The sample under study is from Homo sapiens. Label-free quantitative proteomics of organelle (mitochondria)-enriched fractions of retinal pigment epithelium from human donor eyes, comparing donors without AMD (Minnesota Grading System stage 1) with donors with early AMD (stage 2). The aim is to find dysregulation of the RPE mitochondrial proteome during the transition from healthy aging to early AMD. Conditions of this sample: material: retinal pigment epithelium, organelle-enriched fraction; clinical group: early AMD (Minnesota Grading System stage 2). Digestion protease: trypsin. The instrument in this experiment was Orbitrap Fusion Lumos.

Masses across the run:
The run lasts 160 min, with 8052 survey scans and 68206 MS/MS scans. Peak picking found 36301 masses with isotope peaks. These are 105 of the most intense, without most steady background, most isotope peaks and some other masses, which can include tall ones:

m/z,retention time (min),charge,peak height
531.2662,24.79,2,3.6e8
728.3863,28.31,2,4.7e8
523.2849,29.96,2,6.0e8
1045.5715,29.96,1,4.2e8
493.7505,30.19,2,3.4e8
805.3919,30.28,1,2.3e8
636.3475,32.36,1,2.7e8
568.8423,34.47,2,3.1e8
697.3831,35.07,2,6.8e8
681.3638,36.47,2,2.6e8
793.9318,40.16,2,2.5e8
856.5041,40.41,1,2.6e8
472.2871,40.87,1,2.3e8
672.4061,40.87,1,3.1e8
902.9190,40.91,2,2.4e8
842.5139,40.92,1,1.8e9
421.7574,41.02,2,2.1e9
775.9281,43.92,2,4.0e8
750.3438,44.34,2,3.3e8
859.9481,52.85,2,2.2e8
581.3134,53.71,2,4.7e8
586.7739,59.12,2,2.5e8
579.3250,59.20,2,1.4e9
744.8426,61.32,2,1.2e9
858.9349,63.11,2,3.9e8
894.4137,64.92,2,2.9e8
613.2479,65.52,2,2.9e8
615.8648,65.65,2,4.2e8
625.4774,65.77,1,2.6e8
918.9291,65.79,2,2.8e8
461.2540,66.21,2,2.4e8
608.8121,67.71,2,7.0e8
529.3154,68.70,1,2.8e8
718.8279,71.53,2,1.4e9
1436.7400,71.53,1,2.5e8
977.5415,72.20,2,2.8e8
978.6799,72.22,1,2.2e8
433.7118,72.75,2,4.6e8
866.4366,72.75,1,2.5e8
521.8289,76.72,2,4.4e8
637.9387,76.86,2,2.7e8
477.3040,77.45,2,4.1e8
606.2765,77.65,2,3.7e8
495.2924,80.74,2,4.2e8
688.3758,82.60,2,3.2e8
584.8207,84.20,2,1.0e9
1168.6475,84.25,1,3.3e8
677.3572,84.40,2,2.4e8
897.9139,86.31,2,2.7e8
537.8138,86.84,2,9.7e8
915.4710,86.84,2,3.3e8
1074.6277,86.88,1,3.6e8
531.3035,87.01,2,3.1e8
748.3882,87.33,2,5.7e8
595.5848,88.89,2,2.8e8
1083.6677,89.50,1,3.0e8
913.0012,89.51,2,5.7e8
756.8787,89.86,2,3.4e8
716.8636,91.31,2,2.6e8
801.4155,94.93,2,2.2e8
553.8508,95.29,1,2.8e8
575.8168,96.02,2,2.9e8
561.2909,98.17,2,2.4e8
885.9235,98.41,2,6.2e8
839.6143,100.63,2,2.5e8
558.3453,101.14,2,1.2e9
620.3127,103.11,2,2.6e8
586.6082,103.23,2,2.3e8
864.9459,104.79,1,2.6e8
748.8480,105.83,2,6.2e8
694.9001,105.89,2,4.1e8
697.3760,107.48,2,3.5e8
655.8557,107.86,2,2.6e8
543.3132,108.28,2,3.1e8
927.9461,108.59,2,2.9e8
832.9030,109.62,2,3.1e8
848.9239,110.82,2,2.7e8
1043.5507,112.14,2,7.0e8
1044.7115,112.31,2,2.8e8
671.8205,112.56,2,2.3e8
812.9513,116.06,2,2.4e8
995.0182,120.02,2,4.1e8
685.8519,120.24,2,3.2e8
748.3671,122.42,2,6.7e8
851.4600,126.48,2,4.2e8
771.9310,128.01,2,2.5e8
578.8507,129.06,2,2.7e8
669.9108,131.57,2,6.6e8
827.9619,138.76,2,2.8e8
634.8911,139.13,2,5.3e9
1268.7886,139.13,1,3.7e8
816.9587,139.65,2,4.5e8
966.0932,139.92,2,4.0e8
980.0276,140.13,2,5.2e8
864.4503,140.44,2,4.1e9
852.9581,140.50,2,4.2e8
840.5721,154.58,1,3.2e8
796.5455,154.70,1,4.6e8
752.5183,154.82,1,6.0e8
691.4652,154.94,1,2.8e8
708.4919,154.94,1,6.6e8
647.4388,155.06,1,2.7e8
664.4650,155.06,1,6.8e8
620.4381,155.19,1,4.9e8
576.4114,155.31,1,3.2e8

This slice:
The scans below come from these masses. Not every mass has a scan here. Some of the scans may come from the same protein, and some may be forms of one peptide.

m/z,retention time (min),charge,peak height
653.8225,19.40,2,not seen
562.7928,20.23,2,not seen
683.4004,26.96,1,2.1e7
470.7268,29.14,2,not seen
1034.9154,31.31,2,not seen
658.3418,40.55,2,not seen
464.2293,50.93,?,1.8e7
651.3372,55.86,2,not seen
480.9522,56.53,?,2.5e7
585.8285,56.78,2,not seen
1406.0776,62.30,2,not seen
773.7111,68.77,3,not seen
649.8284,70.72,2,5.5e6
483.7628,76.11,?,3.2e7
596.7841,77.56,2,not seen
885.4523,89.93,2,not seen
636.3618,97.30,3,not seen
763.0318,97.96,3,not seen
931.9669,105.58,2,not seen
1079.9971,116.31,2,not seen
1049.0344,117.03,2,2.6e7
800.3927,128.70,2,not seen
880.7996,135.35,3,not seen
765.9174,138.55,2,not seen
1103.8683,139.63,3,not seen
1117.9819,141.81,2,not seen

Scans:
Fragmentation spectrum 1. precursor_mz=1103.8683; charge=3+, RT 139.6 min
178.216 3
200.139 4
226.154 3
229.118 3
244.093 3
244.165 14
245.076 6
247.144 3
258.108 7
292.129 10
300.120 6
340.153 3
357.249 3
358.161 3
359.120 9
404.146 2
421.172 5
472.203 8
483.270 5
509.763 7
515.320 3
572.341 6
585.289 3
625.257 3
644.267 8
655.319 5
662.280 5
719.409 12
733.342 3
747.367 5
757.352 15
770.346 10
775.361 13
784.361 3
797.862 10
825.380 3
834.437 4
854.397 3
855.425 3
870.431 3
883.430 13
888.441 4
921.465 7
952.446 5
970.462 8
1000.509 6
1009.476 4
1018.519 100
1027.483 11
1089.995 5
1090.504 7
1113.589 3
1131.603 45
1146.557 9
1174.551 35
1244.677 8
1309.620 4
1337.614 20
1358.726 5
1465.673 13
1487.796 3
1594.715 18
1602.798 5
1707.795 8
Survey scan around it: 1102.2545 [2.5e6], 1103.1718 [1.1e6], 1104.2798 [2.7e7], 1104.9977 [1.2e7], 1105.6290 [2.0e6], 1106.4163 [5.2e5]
Likeliest peptide: VFVHGDDLSGFYQEIDENILPSDFGGTLPK, 0.99
From: Retinaldehyde-binding protein 1 (RLBP1, P12271)
Annotation:
226.154: y2-H2O
229.118: int. DL
244.093: int. EN
244.165: y2
245.076: int. DE
247.144: b2
258.108: int. QE
292.129: int. YQ
300.120: int. PSD
340.153: int. EID-H2O
357.249: y3
358.161: int. EID
359.120: int. DEN
421.172: int. YQE
472.203: int. IDEN
483.270: b4
509.763: y10(2+)
515.320: y5
572.341: y6
655.319: b6
719.409: y7
733.342: b13(2+)
770.346: b7
797.862: b14(2+)
834.437: y8
854.397: b15(2+)
883.430: b8
921.465: y9
952.446: b9-H2O
970.462: b9
1000.509: y10-H2O
1009.476: b10-H2O
1018.519: y10
1027.483: b10
1089.995: b19(2+)
1090.504: b19(2+) M+1
1113.589: y11-H2O
1131.603: y11
1146.557: a11
1174.551: b11
1244.677: y12
1309.620: a12
1337.614: b12
1358.726: y13
1465.673: b13
1594.715: b14
1602.798: y15
1707.795: b15

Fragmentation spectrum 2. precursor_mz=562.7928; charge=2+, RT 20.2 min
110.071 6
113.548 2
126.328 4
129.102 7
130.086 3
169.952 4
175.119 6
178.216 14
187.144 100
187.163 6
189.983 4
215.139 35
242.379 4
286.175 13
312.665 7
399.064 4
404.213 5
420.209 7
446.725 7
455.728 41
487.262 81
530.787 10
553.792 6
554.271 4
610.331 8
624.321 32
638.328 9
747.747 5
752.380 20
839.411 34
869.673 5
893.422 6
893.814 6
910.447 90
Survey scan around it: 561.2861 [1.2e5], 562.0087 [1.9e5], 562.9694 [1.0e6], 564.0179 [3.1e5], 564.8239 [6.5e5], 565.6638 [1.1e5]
Likeliest peptide: TIASQHPNTR, 0.99
From: NADPH oxidase 2 (CYBB, P04839)
Annotation:
110.071: imm. H
175.119: y1
187.144: a2
215.139: b2
286.175: b3
312.665: y5(2+)
420.209: y7(2+)
446.725: y8-H2O(2+)
455.728: y8(2+)
487.262: y4
553.792: parent-H2O(2+)
610.331: a6
624.321: y5
638.328: b6
752.380: y6
839.411: y7
893.422: y8-NH3
910.447: y8

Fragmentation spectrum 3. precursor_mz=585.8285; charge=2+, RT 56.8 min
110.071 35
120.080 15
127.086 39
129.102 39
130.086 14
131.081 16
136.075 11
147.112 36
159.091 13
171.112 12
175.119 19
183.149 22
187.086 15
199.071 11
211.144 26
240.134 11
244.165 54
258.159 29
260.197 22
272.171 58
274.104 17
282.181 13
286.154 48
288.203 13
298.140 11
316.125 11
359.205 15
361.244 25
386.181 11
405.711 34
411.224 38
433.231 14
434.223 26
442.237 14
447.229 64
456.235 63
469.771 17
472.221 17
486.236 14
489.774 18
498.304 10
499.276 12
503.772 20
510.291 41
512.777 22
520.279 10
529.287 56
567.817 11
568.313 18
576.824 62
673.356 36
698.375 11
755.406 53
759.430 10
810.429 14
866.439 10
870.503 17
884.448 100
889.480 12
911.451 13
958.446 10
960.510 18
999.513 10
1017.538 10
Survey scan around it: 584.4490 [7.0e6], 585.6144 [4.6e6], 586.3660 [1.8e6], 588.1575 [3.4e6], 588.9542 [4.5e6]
Likeliest peptide: unknown

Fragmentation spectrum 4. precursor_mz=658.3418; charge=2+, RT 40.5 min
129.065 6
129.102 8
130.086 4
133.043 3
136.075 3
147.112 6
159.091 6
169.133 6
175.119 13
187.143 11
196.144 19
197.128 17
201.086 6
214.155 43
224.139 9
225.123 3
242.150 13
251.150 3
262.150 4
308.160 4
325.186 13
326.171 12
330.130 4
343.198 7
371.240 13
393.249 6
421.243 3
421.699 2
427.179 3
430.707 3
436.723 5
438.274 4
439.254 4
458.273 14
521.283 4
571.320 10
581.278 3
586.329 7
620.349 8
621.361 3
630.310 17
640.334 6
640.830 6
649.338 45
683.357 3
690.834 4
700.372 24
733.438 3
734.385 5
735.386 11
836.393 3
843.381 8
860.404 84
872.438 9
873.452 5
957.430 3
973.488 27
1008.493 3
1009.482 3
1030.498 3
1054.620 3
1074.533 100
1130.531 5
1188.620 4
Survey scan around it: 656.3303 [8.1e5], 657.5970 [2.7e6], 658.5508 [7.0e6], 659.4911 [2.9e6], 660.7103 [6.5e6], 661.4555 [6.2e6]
Likeliest peptide: QITIC[Carbamidomethyl]NQSPVR, 0.99
From: Cadherin-3 (CDH3, P22223)
Annotation:
133.043: imm. C(cam)
169.133: int. PV-CO
175.119: y1
197.128: int. PV
214.155: a2
224.139: b2-H2O
225.123: b2-NH3
242.150: b2
325.186: b3-H2O
326.171: b3-NH3
343.198: b3
371.240: y3
421.699: y7-H2O(2+)
430.707: y7(2+)
438.274: b4-H2O
439.254: b4-NH3
458.273: y4
586.329: y5
649.338: parent-H2O(2+)
700.372: y6
843.381: y7-NH3
860.404: y7
973.488: y8
1074.533: y9

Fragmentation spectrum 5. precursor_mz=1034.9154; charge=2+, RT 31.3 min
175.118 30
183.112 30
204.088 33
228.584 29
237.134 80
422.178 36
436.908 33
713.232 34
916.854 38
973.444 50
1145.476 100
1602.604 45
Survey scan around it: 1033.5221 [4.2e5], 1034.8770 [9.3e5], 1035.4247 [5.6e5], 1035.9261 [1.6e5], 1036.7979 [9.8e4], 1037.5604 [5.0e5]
Likeliest peptide: VHTEC[Carbamidomethyl]C[Carbamidomethyl]HGDLLEC[Carbamidomethyl]AD[Dehydrated]DR, 0.15; alternatively VHTEC[Carbamidomethyl]C[Carbamidomethyl]HGDLLEC[Carbamidomethyl]ADD[Dehydrated]R, 0.15; alternatively something else, 0.70
Localization is not certain.
From: Albumin (ALB, P02768), if the peptide is right
Annotation, taking the likeliest candidate:
175.118: y1
237.134: b2
916.854: y15(2+)
973.444: y8
1145.476: y10
1602.604: y13

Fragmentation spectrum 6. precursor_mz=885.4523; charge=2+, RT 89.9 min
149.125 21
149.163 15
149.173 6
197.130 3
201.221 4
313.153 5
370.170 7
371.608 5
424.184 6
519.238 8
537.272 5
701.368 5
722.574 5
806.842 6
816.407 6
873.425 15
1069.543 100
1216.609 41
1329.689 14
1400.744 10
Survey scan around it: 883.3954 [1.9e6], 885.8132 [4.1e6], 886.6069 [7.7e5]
Likeliest peptide: GPSQALFPVGPVTPSC[Carbamidomethyl]R, 0.90
From: Leukocyte immunoglobulin-like receptor subfamily B member 5 (LILRB5, O75023)
Annotation:
197.130: int. PV
313.153: int. PSQ
370.170: b4
424.184: b5-NH3
519.238: y4
537.272: b6-NH3
701.368: b7
816.407: y7
873.425: y8
1069.543: y10
1216.609: y11
1329.689: y12
1400.744: y13

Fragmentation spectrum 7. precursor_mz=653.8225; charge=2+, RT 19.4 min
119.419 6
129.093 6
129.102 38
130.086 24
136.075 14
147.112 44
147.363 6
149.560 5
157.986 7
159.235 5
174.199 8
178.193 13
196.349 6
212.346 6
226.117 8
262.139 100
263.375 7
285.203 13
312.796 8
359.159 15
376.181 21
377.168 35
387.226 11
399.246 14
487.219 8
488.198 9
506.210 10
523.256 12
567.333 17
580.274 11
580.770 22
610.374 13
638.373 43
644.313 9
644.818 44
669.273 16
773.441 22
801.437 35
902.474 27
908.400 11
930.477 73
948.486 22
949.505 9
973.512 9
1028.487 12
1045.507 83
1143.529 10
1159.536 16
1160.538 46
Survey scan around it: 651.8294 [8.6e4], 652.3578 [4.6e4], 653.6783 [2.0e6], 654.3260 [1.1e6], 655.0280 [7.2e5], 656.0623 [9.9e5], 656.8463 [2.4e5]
Likeliest peptide: RKNPAAYEN[Deamidated]DK, 0.99
From: Cytochrome b-c1 complex subunit 8 (UQCRQ, O14949)
Annotation:
129.102: y1-H2O
130.086: y1-NH3
136.075: imm. Y
147.112: y1
262.139: y2
285.203: b2
359.159: y3-H2O
377.168: y3
399.246: b3
488.198: y4-H2O
506.210: y4
523.256: b9(2+)
567.333: b5
580.770: b10(2+)
610.374: a6
638.373: b6
644.818: parent-H2O(2+)
669.273: y5
773.441: a7
801.437: b7
908.400: y8
930.477: b8
1028.487: b9-NH3
1045.507: b9
1160.538: b10

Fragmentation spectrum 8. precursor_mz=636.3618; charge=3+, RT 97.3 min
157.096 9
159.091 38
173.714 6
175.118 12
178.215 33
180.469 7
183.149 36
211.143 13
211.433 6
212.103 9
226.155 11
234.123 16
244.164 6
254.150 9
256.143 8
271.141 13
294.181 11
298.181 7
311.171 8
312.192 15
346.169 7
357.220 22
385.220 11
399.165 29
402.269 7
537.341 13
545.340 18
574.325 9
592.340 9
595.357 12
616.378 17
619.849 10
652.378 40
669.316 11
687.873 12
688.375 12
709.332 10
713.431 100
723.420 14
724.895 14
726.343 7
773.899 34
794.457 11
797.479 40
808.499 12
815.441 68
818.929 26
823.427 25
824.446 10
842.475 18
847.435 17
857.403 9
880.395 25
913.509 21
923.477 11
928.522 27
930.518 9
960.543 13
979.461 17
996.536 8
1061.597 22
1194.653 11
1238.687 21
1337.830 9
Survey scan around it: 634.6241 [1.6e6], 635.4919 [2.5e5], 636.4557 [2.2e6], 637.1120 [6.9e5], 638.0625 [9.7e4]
Likeliest peptide: GTLPKPTLWAEPASVIAR, 0.90
From: Leukocyte immunoglobulin-like receptor subfamily B member 5 (LILRB5, O75023)
Annotation:
159.091: imm. W
175.118: y1
244.164: a3
254.150: b3-H2O
294.181: int. TLP-H2O
312.192: int. TLP
357.220: y7(2+)
537.341: int. PKPTL
545.340: y5
616.378: y6
713.431: y7
723.420: int. PKPTLW
808.499: b8
842.475: y8
913.509: y9
1194.653: b11

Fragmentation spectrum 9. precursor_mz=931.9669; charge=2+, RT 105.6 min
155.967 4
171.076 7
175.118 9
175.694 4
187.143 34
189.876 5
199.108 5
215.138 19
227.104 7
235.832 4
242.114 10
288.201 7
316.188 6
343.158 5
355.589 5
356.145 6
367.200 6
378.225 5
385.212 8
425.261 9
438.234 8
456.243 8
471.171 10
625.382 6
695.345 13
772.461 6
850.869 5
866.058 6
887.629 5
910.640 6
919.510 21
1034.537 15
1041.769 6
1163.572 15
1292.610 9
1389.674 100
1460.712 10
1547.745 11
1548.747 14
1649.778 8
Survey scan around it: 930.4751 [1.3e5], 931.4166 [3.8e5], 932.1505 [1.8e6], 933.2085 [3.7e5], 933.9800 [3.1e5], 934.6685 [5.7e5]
Likeliest peptide: TLTSAPEEDFFSIHIR, 0.99
From: NADPH oxidase 2 (CYBB, P04839) (or a close relative)
Annotation:
175.118: y1
187.143: a2
215.138: b2
288.201: y2
316.188: b3
356.145: int. PEE
385.212: b4-H2O
425.261: y3
456.243: b5-H2O
471.171: int. PEED
625.382: y5
695.345: y11(2+)
919.510: y7
1034.537: y8
1163.572: y9
1292.610: y10
1389.674: y11
1460.712: y12
1547.745: y13
1548.747: y13 M+1

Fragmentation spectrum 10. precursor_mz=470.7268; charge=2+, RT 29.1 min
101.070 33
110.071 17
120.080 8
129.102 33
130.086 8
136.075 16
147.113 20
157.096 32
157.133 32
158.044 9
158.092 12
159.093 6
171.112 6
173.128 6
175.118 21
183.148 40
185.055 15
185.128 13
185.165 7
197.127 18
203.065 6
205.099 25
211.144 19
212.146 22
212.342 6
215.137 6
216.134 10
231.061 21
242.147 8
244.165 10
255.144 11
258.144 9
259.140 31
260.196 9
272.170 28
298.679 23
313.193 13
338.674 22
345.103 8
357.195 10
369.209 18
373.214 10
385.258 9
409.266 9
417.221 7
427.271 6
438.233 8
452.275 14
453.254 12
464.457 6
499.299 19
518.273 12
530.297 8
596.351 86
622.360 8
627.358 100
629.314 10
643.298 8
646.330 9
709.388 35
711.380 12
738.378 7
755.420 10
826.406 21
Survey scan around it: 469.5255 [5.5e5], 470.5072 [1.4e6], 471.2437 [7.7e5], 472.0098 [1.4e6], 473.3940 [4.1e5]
Likeliest peptide: DDNPNLPR, 0.99
From: Albumin (ALB, P02768)
Annotation:
158.092: y1-NH3
175.118: y1
203.065: a2
231.061: b2
255.144: y2-NH3
272.170: y2
298.679: y5(2+)
345.103: b3
385.258: y3
499.299: y4
596.351: y5

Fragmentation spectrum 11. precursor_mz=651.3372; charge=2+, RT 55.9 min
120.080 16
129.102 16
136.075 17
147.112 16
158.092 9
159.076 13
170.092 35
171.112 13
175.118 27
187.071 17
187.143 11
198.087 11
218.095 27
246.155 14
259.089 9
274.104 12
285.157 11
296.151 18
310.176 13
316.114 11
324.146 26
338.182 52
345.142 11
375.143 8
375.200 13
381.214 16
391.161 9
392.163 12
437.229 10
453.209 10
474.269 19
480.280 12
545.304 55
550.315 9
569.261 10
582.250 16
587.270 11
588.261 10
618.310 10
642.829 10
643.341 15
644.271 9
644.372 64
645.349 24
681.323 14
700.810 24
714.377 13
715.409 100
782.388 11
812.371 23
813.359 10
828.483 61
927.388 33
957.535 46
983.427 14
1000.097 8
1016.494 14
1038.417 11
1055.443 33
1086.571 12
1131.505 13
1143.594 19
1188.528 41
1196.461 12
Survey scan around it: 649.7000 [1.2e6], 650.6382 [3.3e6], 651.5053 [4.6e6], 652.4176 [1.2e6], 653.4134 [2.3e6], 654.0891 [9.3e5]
Likeliest peptide: ASGEELAVAVAER, 0.99
From: Retinaldehyde-binding protein 1 (RLBP1, P12271)
Annotation:
158.092: y1-NH3
159.076: b2
175.118: y1
198.087: b3-H2O
274.104: int. SGE
316.114: int. GEE
345.142: b4
375.200: y3
474.269: y4
545.304: y5
569.261: b6-H2O
587.270: b6
642.829: parent-NH3(2+)
644.372: y6
715.409: y7
828.483: y8
957.535: y9
1086.571: y10
1143.594: y11

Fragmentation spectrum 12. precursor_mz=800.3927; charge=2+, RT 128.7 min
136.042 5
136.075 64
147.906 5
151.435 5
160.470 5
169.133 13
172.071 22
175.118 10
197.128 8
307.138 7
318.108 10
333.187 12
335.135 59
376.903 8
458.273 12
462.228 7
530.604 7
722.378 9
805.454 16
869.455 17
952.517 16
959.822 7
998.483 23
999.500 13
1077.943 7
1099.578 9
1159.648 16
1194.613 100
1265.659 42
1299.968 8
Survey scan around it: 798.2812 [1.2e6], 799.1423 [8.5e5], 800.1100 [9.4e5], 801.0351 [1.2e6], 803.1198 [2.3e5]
Likeliest peptide: NGYAPVEFFLEGTR, 0.99
From: Dihydroxyacetone phosphate acyltransferase (GNPAT, O15228)
Annotation:
136.075: imm. Y
169.133: int. PV-CO
172.071: b2
175.118: y1
197.128: int. PV
307.138: a3
318.108: b3-NH3
333.187: y3
335.135: b3
462.228: y4
722.378: y6
869.455: y7
998.483: y8
1194.613: y10
1265.659: y11

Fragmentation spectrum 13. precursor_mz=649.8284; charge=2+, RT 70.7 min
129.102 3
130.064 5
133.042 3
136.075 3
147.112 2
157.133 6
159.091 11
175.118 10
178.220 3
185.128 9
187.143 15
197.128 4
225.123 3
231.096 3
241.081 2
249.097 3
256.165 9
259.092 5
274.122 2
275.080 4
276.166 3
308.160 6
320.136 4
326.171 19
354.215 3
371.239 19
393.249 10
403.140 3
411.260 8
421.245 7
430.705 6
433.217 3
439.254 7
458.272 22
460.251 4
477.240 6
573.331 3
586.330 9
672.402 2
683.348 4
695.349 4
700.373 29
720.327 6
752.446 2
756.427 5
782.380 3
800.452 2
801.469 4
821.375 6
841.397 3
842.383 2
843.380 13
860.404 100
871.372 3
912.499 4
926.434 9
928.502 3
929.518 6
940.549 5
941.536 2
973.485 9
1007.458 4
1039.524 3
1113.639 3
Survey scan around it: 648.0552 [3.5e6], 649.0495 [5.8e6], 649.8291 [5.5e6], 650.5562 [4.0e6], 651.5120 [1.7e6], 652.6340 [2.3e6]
Against scan 4, this peptide measures about 17.03 Da lighter. Recurring here: scan 4's y1, y3, y4, y5, y6, y7, y7(2+) and y8. Moved by the same mass: that scan's b2 to 225.123, b3 to 326.171.
Likeliest peptide: [Gln->pyro-Glu]-QITIC[Carbamidomethyl]NQSPVR, 0.99
From: Cadherin-3 (CDH3, P22223)
Annotation:
133.042: imm. C(cam)
175.118: y1
197.128: a2
225.123: b2
274.122: int. IC[Carbamidomethyl]
275.080: int. C[Carbamidomethyl]N
308.160: b3-H2O
326.171: b3
354.215: y3-NH3
371.239: y3
403.140: int. C[Carbamidomethyl]NQ
411.260: a4
421.245: b4-H2O
430.705: y7(2+)
439.254: b4
458.272: y4
586.330: y5
683.348: y6-NH3
700.373: y6
843.380: y7-NH3
860.404: y7
973.485: y8
1007.458: b9-H2O
Probably mixed in: LAAIQQVLNAQK, charge 2, m/z 648.88; its peaks: y1 147.112, b2 185.128, b3 256.165, y4 460.251, y5 573.331, y6 672.402

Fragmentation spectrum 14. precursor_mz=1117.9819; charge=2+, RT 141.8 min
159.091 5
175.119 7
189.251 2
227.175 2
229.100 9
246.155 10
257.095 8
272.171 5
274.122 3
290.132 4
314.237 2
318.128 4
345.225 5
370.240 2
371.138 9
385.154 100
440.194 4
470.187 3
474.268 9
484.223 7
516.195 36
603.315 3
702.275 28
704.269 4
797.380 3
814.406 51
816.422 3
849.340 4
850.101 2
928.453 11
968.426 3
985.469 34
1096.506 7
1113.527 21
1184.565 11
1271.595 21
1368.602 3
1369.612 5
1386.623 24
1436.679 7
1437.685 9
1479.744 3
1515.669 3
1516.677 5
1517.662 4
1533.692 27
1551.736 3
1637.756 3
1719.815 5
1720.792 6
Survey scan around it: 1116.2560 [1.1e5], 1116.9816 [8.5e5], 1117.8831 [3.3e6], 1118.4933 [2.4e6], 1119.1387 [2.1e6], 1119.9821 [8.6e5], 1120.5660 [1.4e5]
Likeliest peptide: C[Pyro-carbamidomethyl]IQMWFDSAQGNPNEEVAR, 0.75; alternatively something else, 0.25
From: Folate receptor beta (FOLR2, P14207), if the peptide is right
Annotation:
159.091: imm. W
175.119: y1
229.100: a2
246.155: y2
257.095: b2
290.132: int. MW-CO
318.128: int. MW
345.225: y3
385.154: b3
470.187: int. PNEE
474.268: y4
516.195: b4
603.315: y5
702.275: b5
797.380: y7-NH3
814.406: y7
849.340: b6
928.453: y8
985.469: y9
1096.506: y10-NH3
1113.527: y10
1184.565: y11
1271.595: y12
1368.602: y13-H2O
1369.612: y13-H2O M+1
1386.623: y13
1515.669: y14-H2O
1516.677: y14-NH3
1533.692: y14

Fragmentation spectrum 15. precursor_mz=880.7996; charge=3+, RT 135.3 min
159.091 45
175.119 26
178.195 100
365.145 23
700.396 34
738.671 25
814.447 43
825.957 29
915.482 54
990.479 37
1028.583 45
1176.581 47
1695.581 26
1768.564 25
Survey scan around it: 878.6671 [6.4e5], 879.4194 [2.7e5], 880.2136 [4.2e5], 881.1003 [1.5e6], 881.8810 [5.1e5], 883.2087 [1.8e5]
Likeliest peptide: SNYTPITNVPPEVTVLTNSPVELR, 0.90
From: HLA class II histocompatibility antigen, DR alpha chain (HLA-DRA, P01903)
Annotation:
175.119: y1
365.145: b3
700.396: y6
814.447: y7
825.957: y15(2+)
915.482: y8
990.479: b9
1028.583: y9

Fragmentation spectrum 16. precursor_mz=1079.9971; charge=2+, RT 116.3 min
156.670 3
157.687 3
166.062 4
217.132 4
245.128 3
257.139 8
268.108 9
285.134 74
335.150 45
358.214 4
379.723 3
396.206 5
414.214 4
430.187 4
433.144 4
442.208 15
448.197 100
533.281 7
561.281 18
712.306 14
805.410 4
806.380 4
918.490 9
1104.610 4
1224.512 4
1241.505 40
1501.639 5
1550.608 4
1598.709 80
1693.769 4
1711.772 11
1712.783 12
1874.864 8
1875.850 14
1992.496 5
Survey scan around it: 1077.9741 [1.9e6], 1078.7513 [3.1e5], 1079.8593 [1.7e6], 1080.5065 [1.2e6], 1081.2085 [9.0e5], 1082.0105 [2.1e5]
Likeliest peptide: FHYLPFLPSTEDVYDC[Carbamidomethyl]R, 0.99
From: HLA class II histocompatibility antigen, DR alpha chain (HLA-DRA, P01903)
Annotation:
217.132: int. PF-CO
245.128: int. PF
257.139: a2
285.134: b2
335.150: y2
358.214: int. LPF
414.214: int. HYL
430.187: b3-H2O
433.144: y3-NH3
448.197: b3
561.281: b4
712.306: y5
805.410: b6
918.490: b7
1241.505: y10
1598.709: y13
1693.769: y14-H2O
1874.864: y15

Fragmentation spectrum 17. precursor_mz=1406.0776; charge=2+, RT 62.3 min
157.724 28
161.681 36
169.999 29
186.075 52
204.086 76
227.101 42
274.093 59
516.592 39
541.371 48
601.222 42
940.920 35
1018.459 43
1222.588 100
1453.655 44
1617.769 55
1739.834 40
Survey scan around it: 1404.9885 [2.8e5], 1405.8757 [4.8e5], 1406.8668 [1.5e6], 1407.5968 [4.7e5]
Likeliest peptide: no reliable match

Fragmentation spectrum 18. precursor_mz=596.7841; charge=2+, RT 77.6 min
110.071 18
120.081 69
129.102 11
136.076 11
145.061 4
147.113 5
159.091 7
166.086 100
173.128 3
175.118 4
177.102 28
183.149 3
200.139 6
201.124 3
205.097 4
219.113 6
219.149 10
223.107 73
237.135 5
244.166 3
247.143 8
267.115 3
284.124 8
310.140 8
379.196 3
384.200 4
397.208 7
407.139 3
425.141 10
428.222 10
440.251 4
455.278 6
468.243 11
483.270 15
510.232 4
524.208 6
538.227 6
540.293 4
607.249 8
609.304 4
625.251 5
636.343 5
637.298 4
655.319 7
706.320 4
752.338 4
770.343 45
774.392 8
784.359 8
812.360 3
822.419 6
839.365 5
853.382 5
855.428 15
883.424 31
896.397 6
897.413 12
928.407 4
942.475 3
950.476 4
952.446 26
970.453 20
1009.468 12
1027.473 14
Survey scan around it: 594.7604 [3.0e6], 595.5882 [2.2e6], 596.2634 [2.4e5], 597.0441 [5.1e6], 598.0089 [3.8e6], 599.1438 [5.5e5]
Relative to scan 1, the neutral mass is about 2117.03 Da lighter. The peaks in common include that scan's b2, b4, b6, b7, b8, b9 and b10.
Likeliest peptide: VFVHGDDLSGF, 0.98
From: Retinaldehyde-binding protein 1 (RLBP1, P12271)
Annotation:
110.071: imm. H
120.081: imm. F
145.061: int. SG
166.086: y1
173.128: int. LS-CO
201.124: int. LS
205.097: y2-H2O
219.149: a2
223.107: y2
237.135: int. VH
247.143: b2
310.140: y3
384.200: int. FVH
425.141: int. HGDD
455.278: a4
483.270: b4
540.293: b5
637.298: b6-H2O
655.319: b6
752.338: b7-H2O
770.343: b7
855.428: a8
883.424: b8
928.407: y9-H2O
952.446: b9-H2O
970.453: b9
1009.468: b10-H2O
1027.473: b10

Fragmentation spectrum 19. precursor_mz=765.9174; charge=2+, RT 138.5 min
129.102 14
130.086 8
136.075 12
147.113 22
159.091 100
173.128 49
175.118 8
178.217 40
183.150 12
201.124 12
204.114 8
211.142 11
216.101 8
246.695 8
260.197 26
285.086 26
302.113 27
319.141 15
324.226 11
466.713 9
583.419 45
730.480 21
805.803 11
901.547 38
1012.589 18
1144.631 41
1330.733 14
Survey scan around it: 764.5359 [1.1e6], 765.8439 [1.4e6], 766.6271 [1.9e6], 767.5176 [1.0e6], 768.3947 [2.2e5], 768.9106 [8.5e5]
Likeliest peptide: SLWDQGNFPLIIK, 0.99
From: T-cell surface glycoprotein CD4 (CD4, P01730)
Annotation:
129.102: y1-H2O
130.086: y1-NH3
147.113: y1
159.091: imm. W
173.128: a2
183.150: int. PL-CO
201.124: b2
211.142: int. PL
260.197: y2
302.113: int. WD
319.141: int. GNF
324.226: int. PLI
583.419: y5
730.480: y6
901.547: y8
1012.589: y9-NH3
1144.631: y10
1330.733: y11

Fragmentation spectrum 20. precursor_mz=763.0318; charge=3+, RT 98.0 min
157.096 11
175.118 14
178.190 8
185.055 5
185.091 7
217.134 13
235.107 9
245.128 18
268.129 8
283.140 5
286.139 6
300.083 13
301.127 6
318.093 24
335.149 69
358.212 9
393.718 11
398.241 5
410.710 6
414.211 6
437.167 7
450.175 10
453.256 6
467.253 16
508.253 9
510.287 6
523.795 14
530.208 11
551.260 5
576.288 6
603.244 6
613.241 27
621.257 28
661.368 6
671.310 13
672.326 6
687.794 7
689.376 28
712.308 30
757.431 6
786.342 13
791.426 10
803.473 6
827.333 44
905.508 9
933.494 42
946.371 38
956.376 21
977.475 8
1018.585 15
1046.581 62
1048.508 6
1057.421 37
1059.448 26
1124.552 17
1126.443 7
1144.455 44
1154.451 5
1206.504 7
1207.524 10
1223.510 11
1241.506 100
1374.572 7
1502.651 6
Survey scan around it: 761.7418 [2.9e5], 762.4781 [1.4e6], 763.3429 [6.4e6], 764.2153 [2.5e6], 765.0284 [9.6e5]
Relative to scan 16, the neutral mass is about 128.09 Da heavier. Recurring here: that scan's y2, y5 and y10. Moved by the same mass: that scan's b3 to 576.288 (b4 here), b4 to 689.376 (b5 here), b6 to 933.494 (b7 here), b7 to 1046.581 (b8 here).
Likeliest peptide: KFHYLPFLPSTEDVYDC[Carbamidomethyl]R, 0.99
From: HLA class II histocompatibility antigen, DR alpha chain (HLA-DRA, P01903)
Annotation:
157.096: int. PS-CO
175.118: y1
185.091: int. PS
217.134: int. PF-CO
245.128: int. PF
268.129: int. PST-H2O
286.139: int. PST
301.127: int. HY
335.149: y2
358.212: int. LPF
393.718: b6(2+)
414.211: int. HYL
450.175: y3
467.253: b7(2+)
523.795: b8(2+)
530.208: int. PSTED
576.288: b4
613.241: y4
621.257: y10(2+)
689.376: b5
712.308: y5
827.333: y6
933.494: b7
956.376: y7
1018.585: a8
1046.581: b8
1057.421: y8
1126.443: y9-H2O
1144.455: y9
1241.506: y10
Probably mixed in: DSDFLC[Carbamidomethyl]DYGFER, charge 2, m/z 762.31; its peaks: b3 318.093, y4 508.253, y5 671.310, y6 786.342, y7 946.371, y8 1059.448

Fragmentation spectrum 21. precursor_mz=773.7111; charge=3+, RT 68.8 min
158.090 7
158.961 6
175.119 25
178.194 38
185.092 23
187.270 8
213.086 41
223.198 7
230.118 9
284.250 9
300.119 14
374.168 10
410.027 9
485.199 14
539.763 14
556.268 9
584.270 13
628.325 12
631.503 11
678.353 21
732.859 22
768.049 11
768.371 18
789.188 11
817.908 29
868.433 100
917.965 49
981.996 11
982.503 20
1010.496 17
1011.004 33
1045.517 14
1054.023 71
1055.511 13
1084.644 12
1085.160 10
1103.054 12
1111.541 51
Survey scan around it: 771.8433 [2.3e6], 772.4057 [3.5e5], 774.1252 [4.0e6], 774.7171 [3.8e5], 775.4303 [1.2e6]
Likeliest peptide: PDSGQVTAVGTLDREDEQFVR, 0.99
From: Cadherin-3 (CDH3, P22223)
Annotation:
158.090: y1-NH3
175.119: y1
185.092: a2
213.086: b2
300.119: b3
485.199: b5
539.763: y8(2+)
556.268: a6
584.270: b6
678.353: y5
732.859: y12(2+)
817.908: y14(2+)
868.433: y15(2+)
917.965: y16(2+)
981.996: y17(2+)
982.503: y17(2+) M+1
1045.517: y19-NH3(2+)
1054.023: y19(2+)
1111.541: y20(2+)

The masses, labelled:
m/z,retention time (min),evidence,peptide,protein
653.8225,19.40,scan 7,RKNPAAYEN[Deamidated]DK,UQCRQ
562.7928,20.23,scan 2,TIASQHPNTR,CYBB
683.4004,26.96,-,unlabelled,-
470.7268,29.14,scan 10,DDNPNLPR,ALB
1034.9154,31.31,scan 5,VHTEC[Carbamidomethyl]C[Carbamidomethyl]HGDLLEC[Carbamidomethyl]AD[Dehydrated]DR (only a guess),"ALB, if the peptide is right"
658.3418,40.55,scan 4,QITIC[Carbamidomethyl]NQSPVR,CDH3
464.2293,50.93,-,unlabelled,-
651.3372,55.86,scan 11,ASGEELAVAVAER,RLBP1
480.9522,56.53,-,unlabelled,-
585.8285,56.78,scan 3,unlabelled,-
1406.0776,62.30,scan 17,unlabelled,-
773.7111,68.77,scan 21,PDSGQVTAVGTLDREDEQFVR,CDH3
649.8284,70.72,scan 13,[Gln->pyro-Glu]-QITIC[Carbamidomethyl]NQSPVR,CDH3
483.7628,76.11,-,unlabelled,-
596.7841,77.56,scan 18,VFVHGDDLSGF,RLBP1
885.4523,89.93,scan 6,GPSQALFPVGPVTPSC[Carbamidomethyl]R,LILRB5
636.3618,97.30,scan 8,GTLPKPTLWAEPASVIAR,LILRB5
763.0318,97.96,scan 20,KFHYLPFLPSTEDVYDC[Carbamidomethyl]R,HLA-DRA
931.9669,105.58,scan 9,TLTSAPEEDFFSIHIR,CYBB (or a close relative)
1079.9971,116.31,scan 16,FHYLPFLPSTEDVYDC[Carbamidomethyl]R,HLA-DRA
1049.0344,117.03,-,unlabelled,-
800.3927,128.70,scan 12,NGYAPVEFFLEGTR,GNPAT
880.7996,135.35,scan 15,SNYTPITNVPPEVTVLTNSPVELR,HLA-DRA
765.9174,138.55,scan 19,SLWDQGNFPLIIK,CD4
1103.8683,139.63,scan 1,VFVHGDDLSGFYQEIDENILPSDFGGTLPK,RLBP1
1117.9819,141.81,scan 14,C[Pyro-carbamidomethyl]IQMWFDSAQGNPNEEVAR (uncertain),"FOLR2, if the peptide is right"

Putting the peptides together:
- Scans 1, 11 and 18: 3 peptides of Retinaldehyde-binding protein 1 (RLBP1, P12271). These scans cover residues 75-87 and 266-295 of its 317 residues.
- Scans 2 and 9: 2 peptides of NADPH oxidase 2 (CYBB, P04839). These scans cover residues 341-356 and 522-531 of its 570 residues. 1 of the peptides could also come from a close relative.
- Scans 4, 13 and 21: 2 peptides of Cadherin-3 (CDH3, P22223). These scans cover residues 490-510 and 552-562 of its 829 residues.
- Scans 6 and 8: 2 peptides of Leukocyte immunoglobulin-like receptor subfamily B member 5 (LILRB5, O75023). These scans cover residues 24-41 and 174-190 of its 590 residues.
- Scans 15, 16 and 20: 3 peptides of HLA class II histocompatibility antigen, DR alpha chain (HLA-DRA, P01903). These scans cover residues 102-125 and 172-189 of its 254 residues.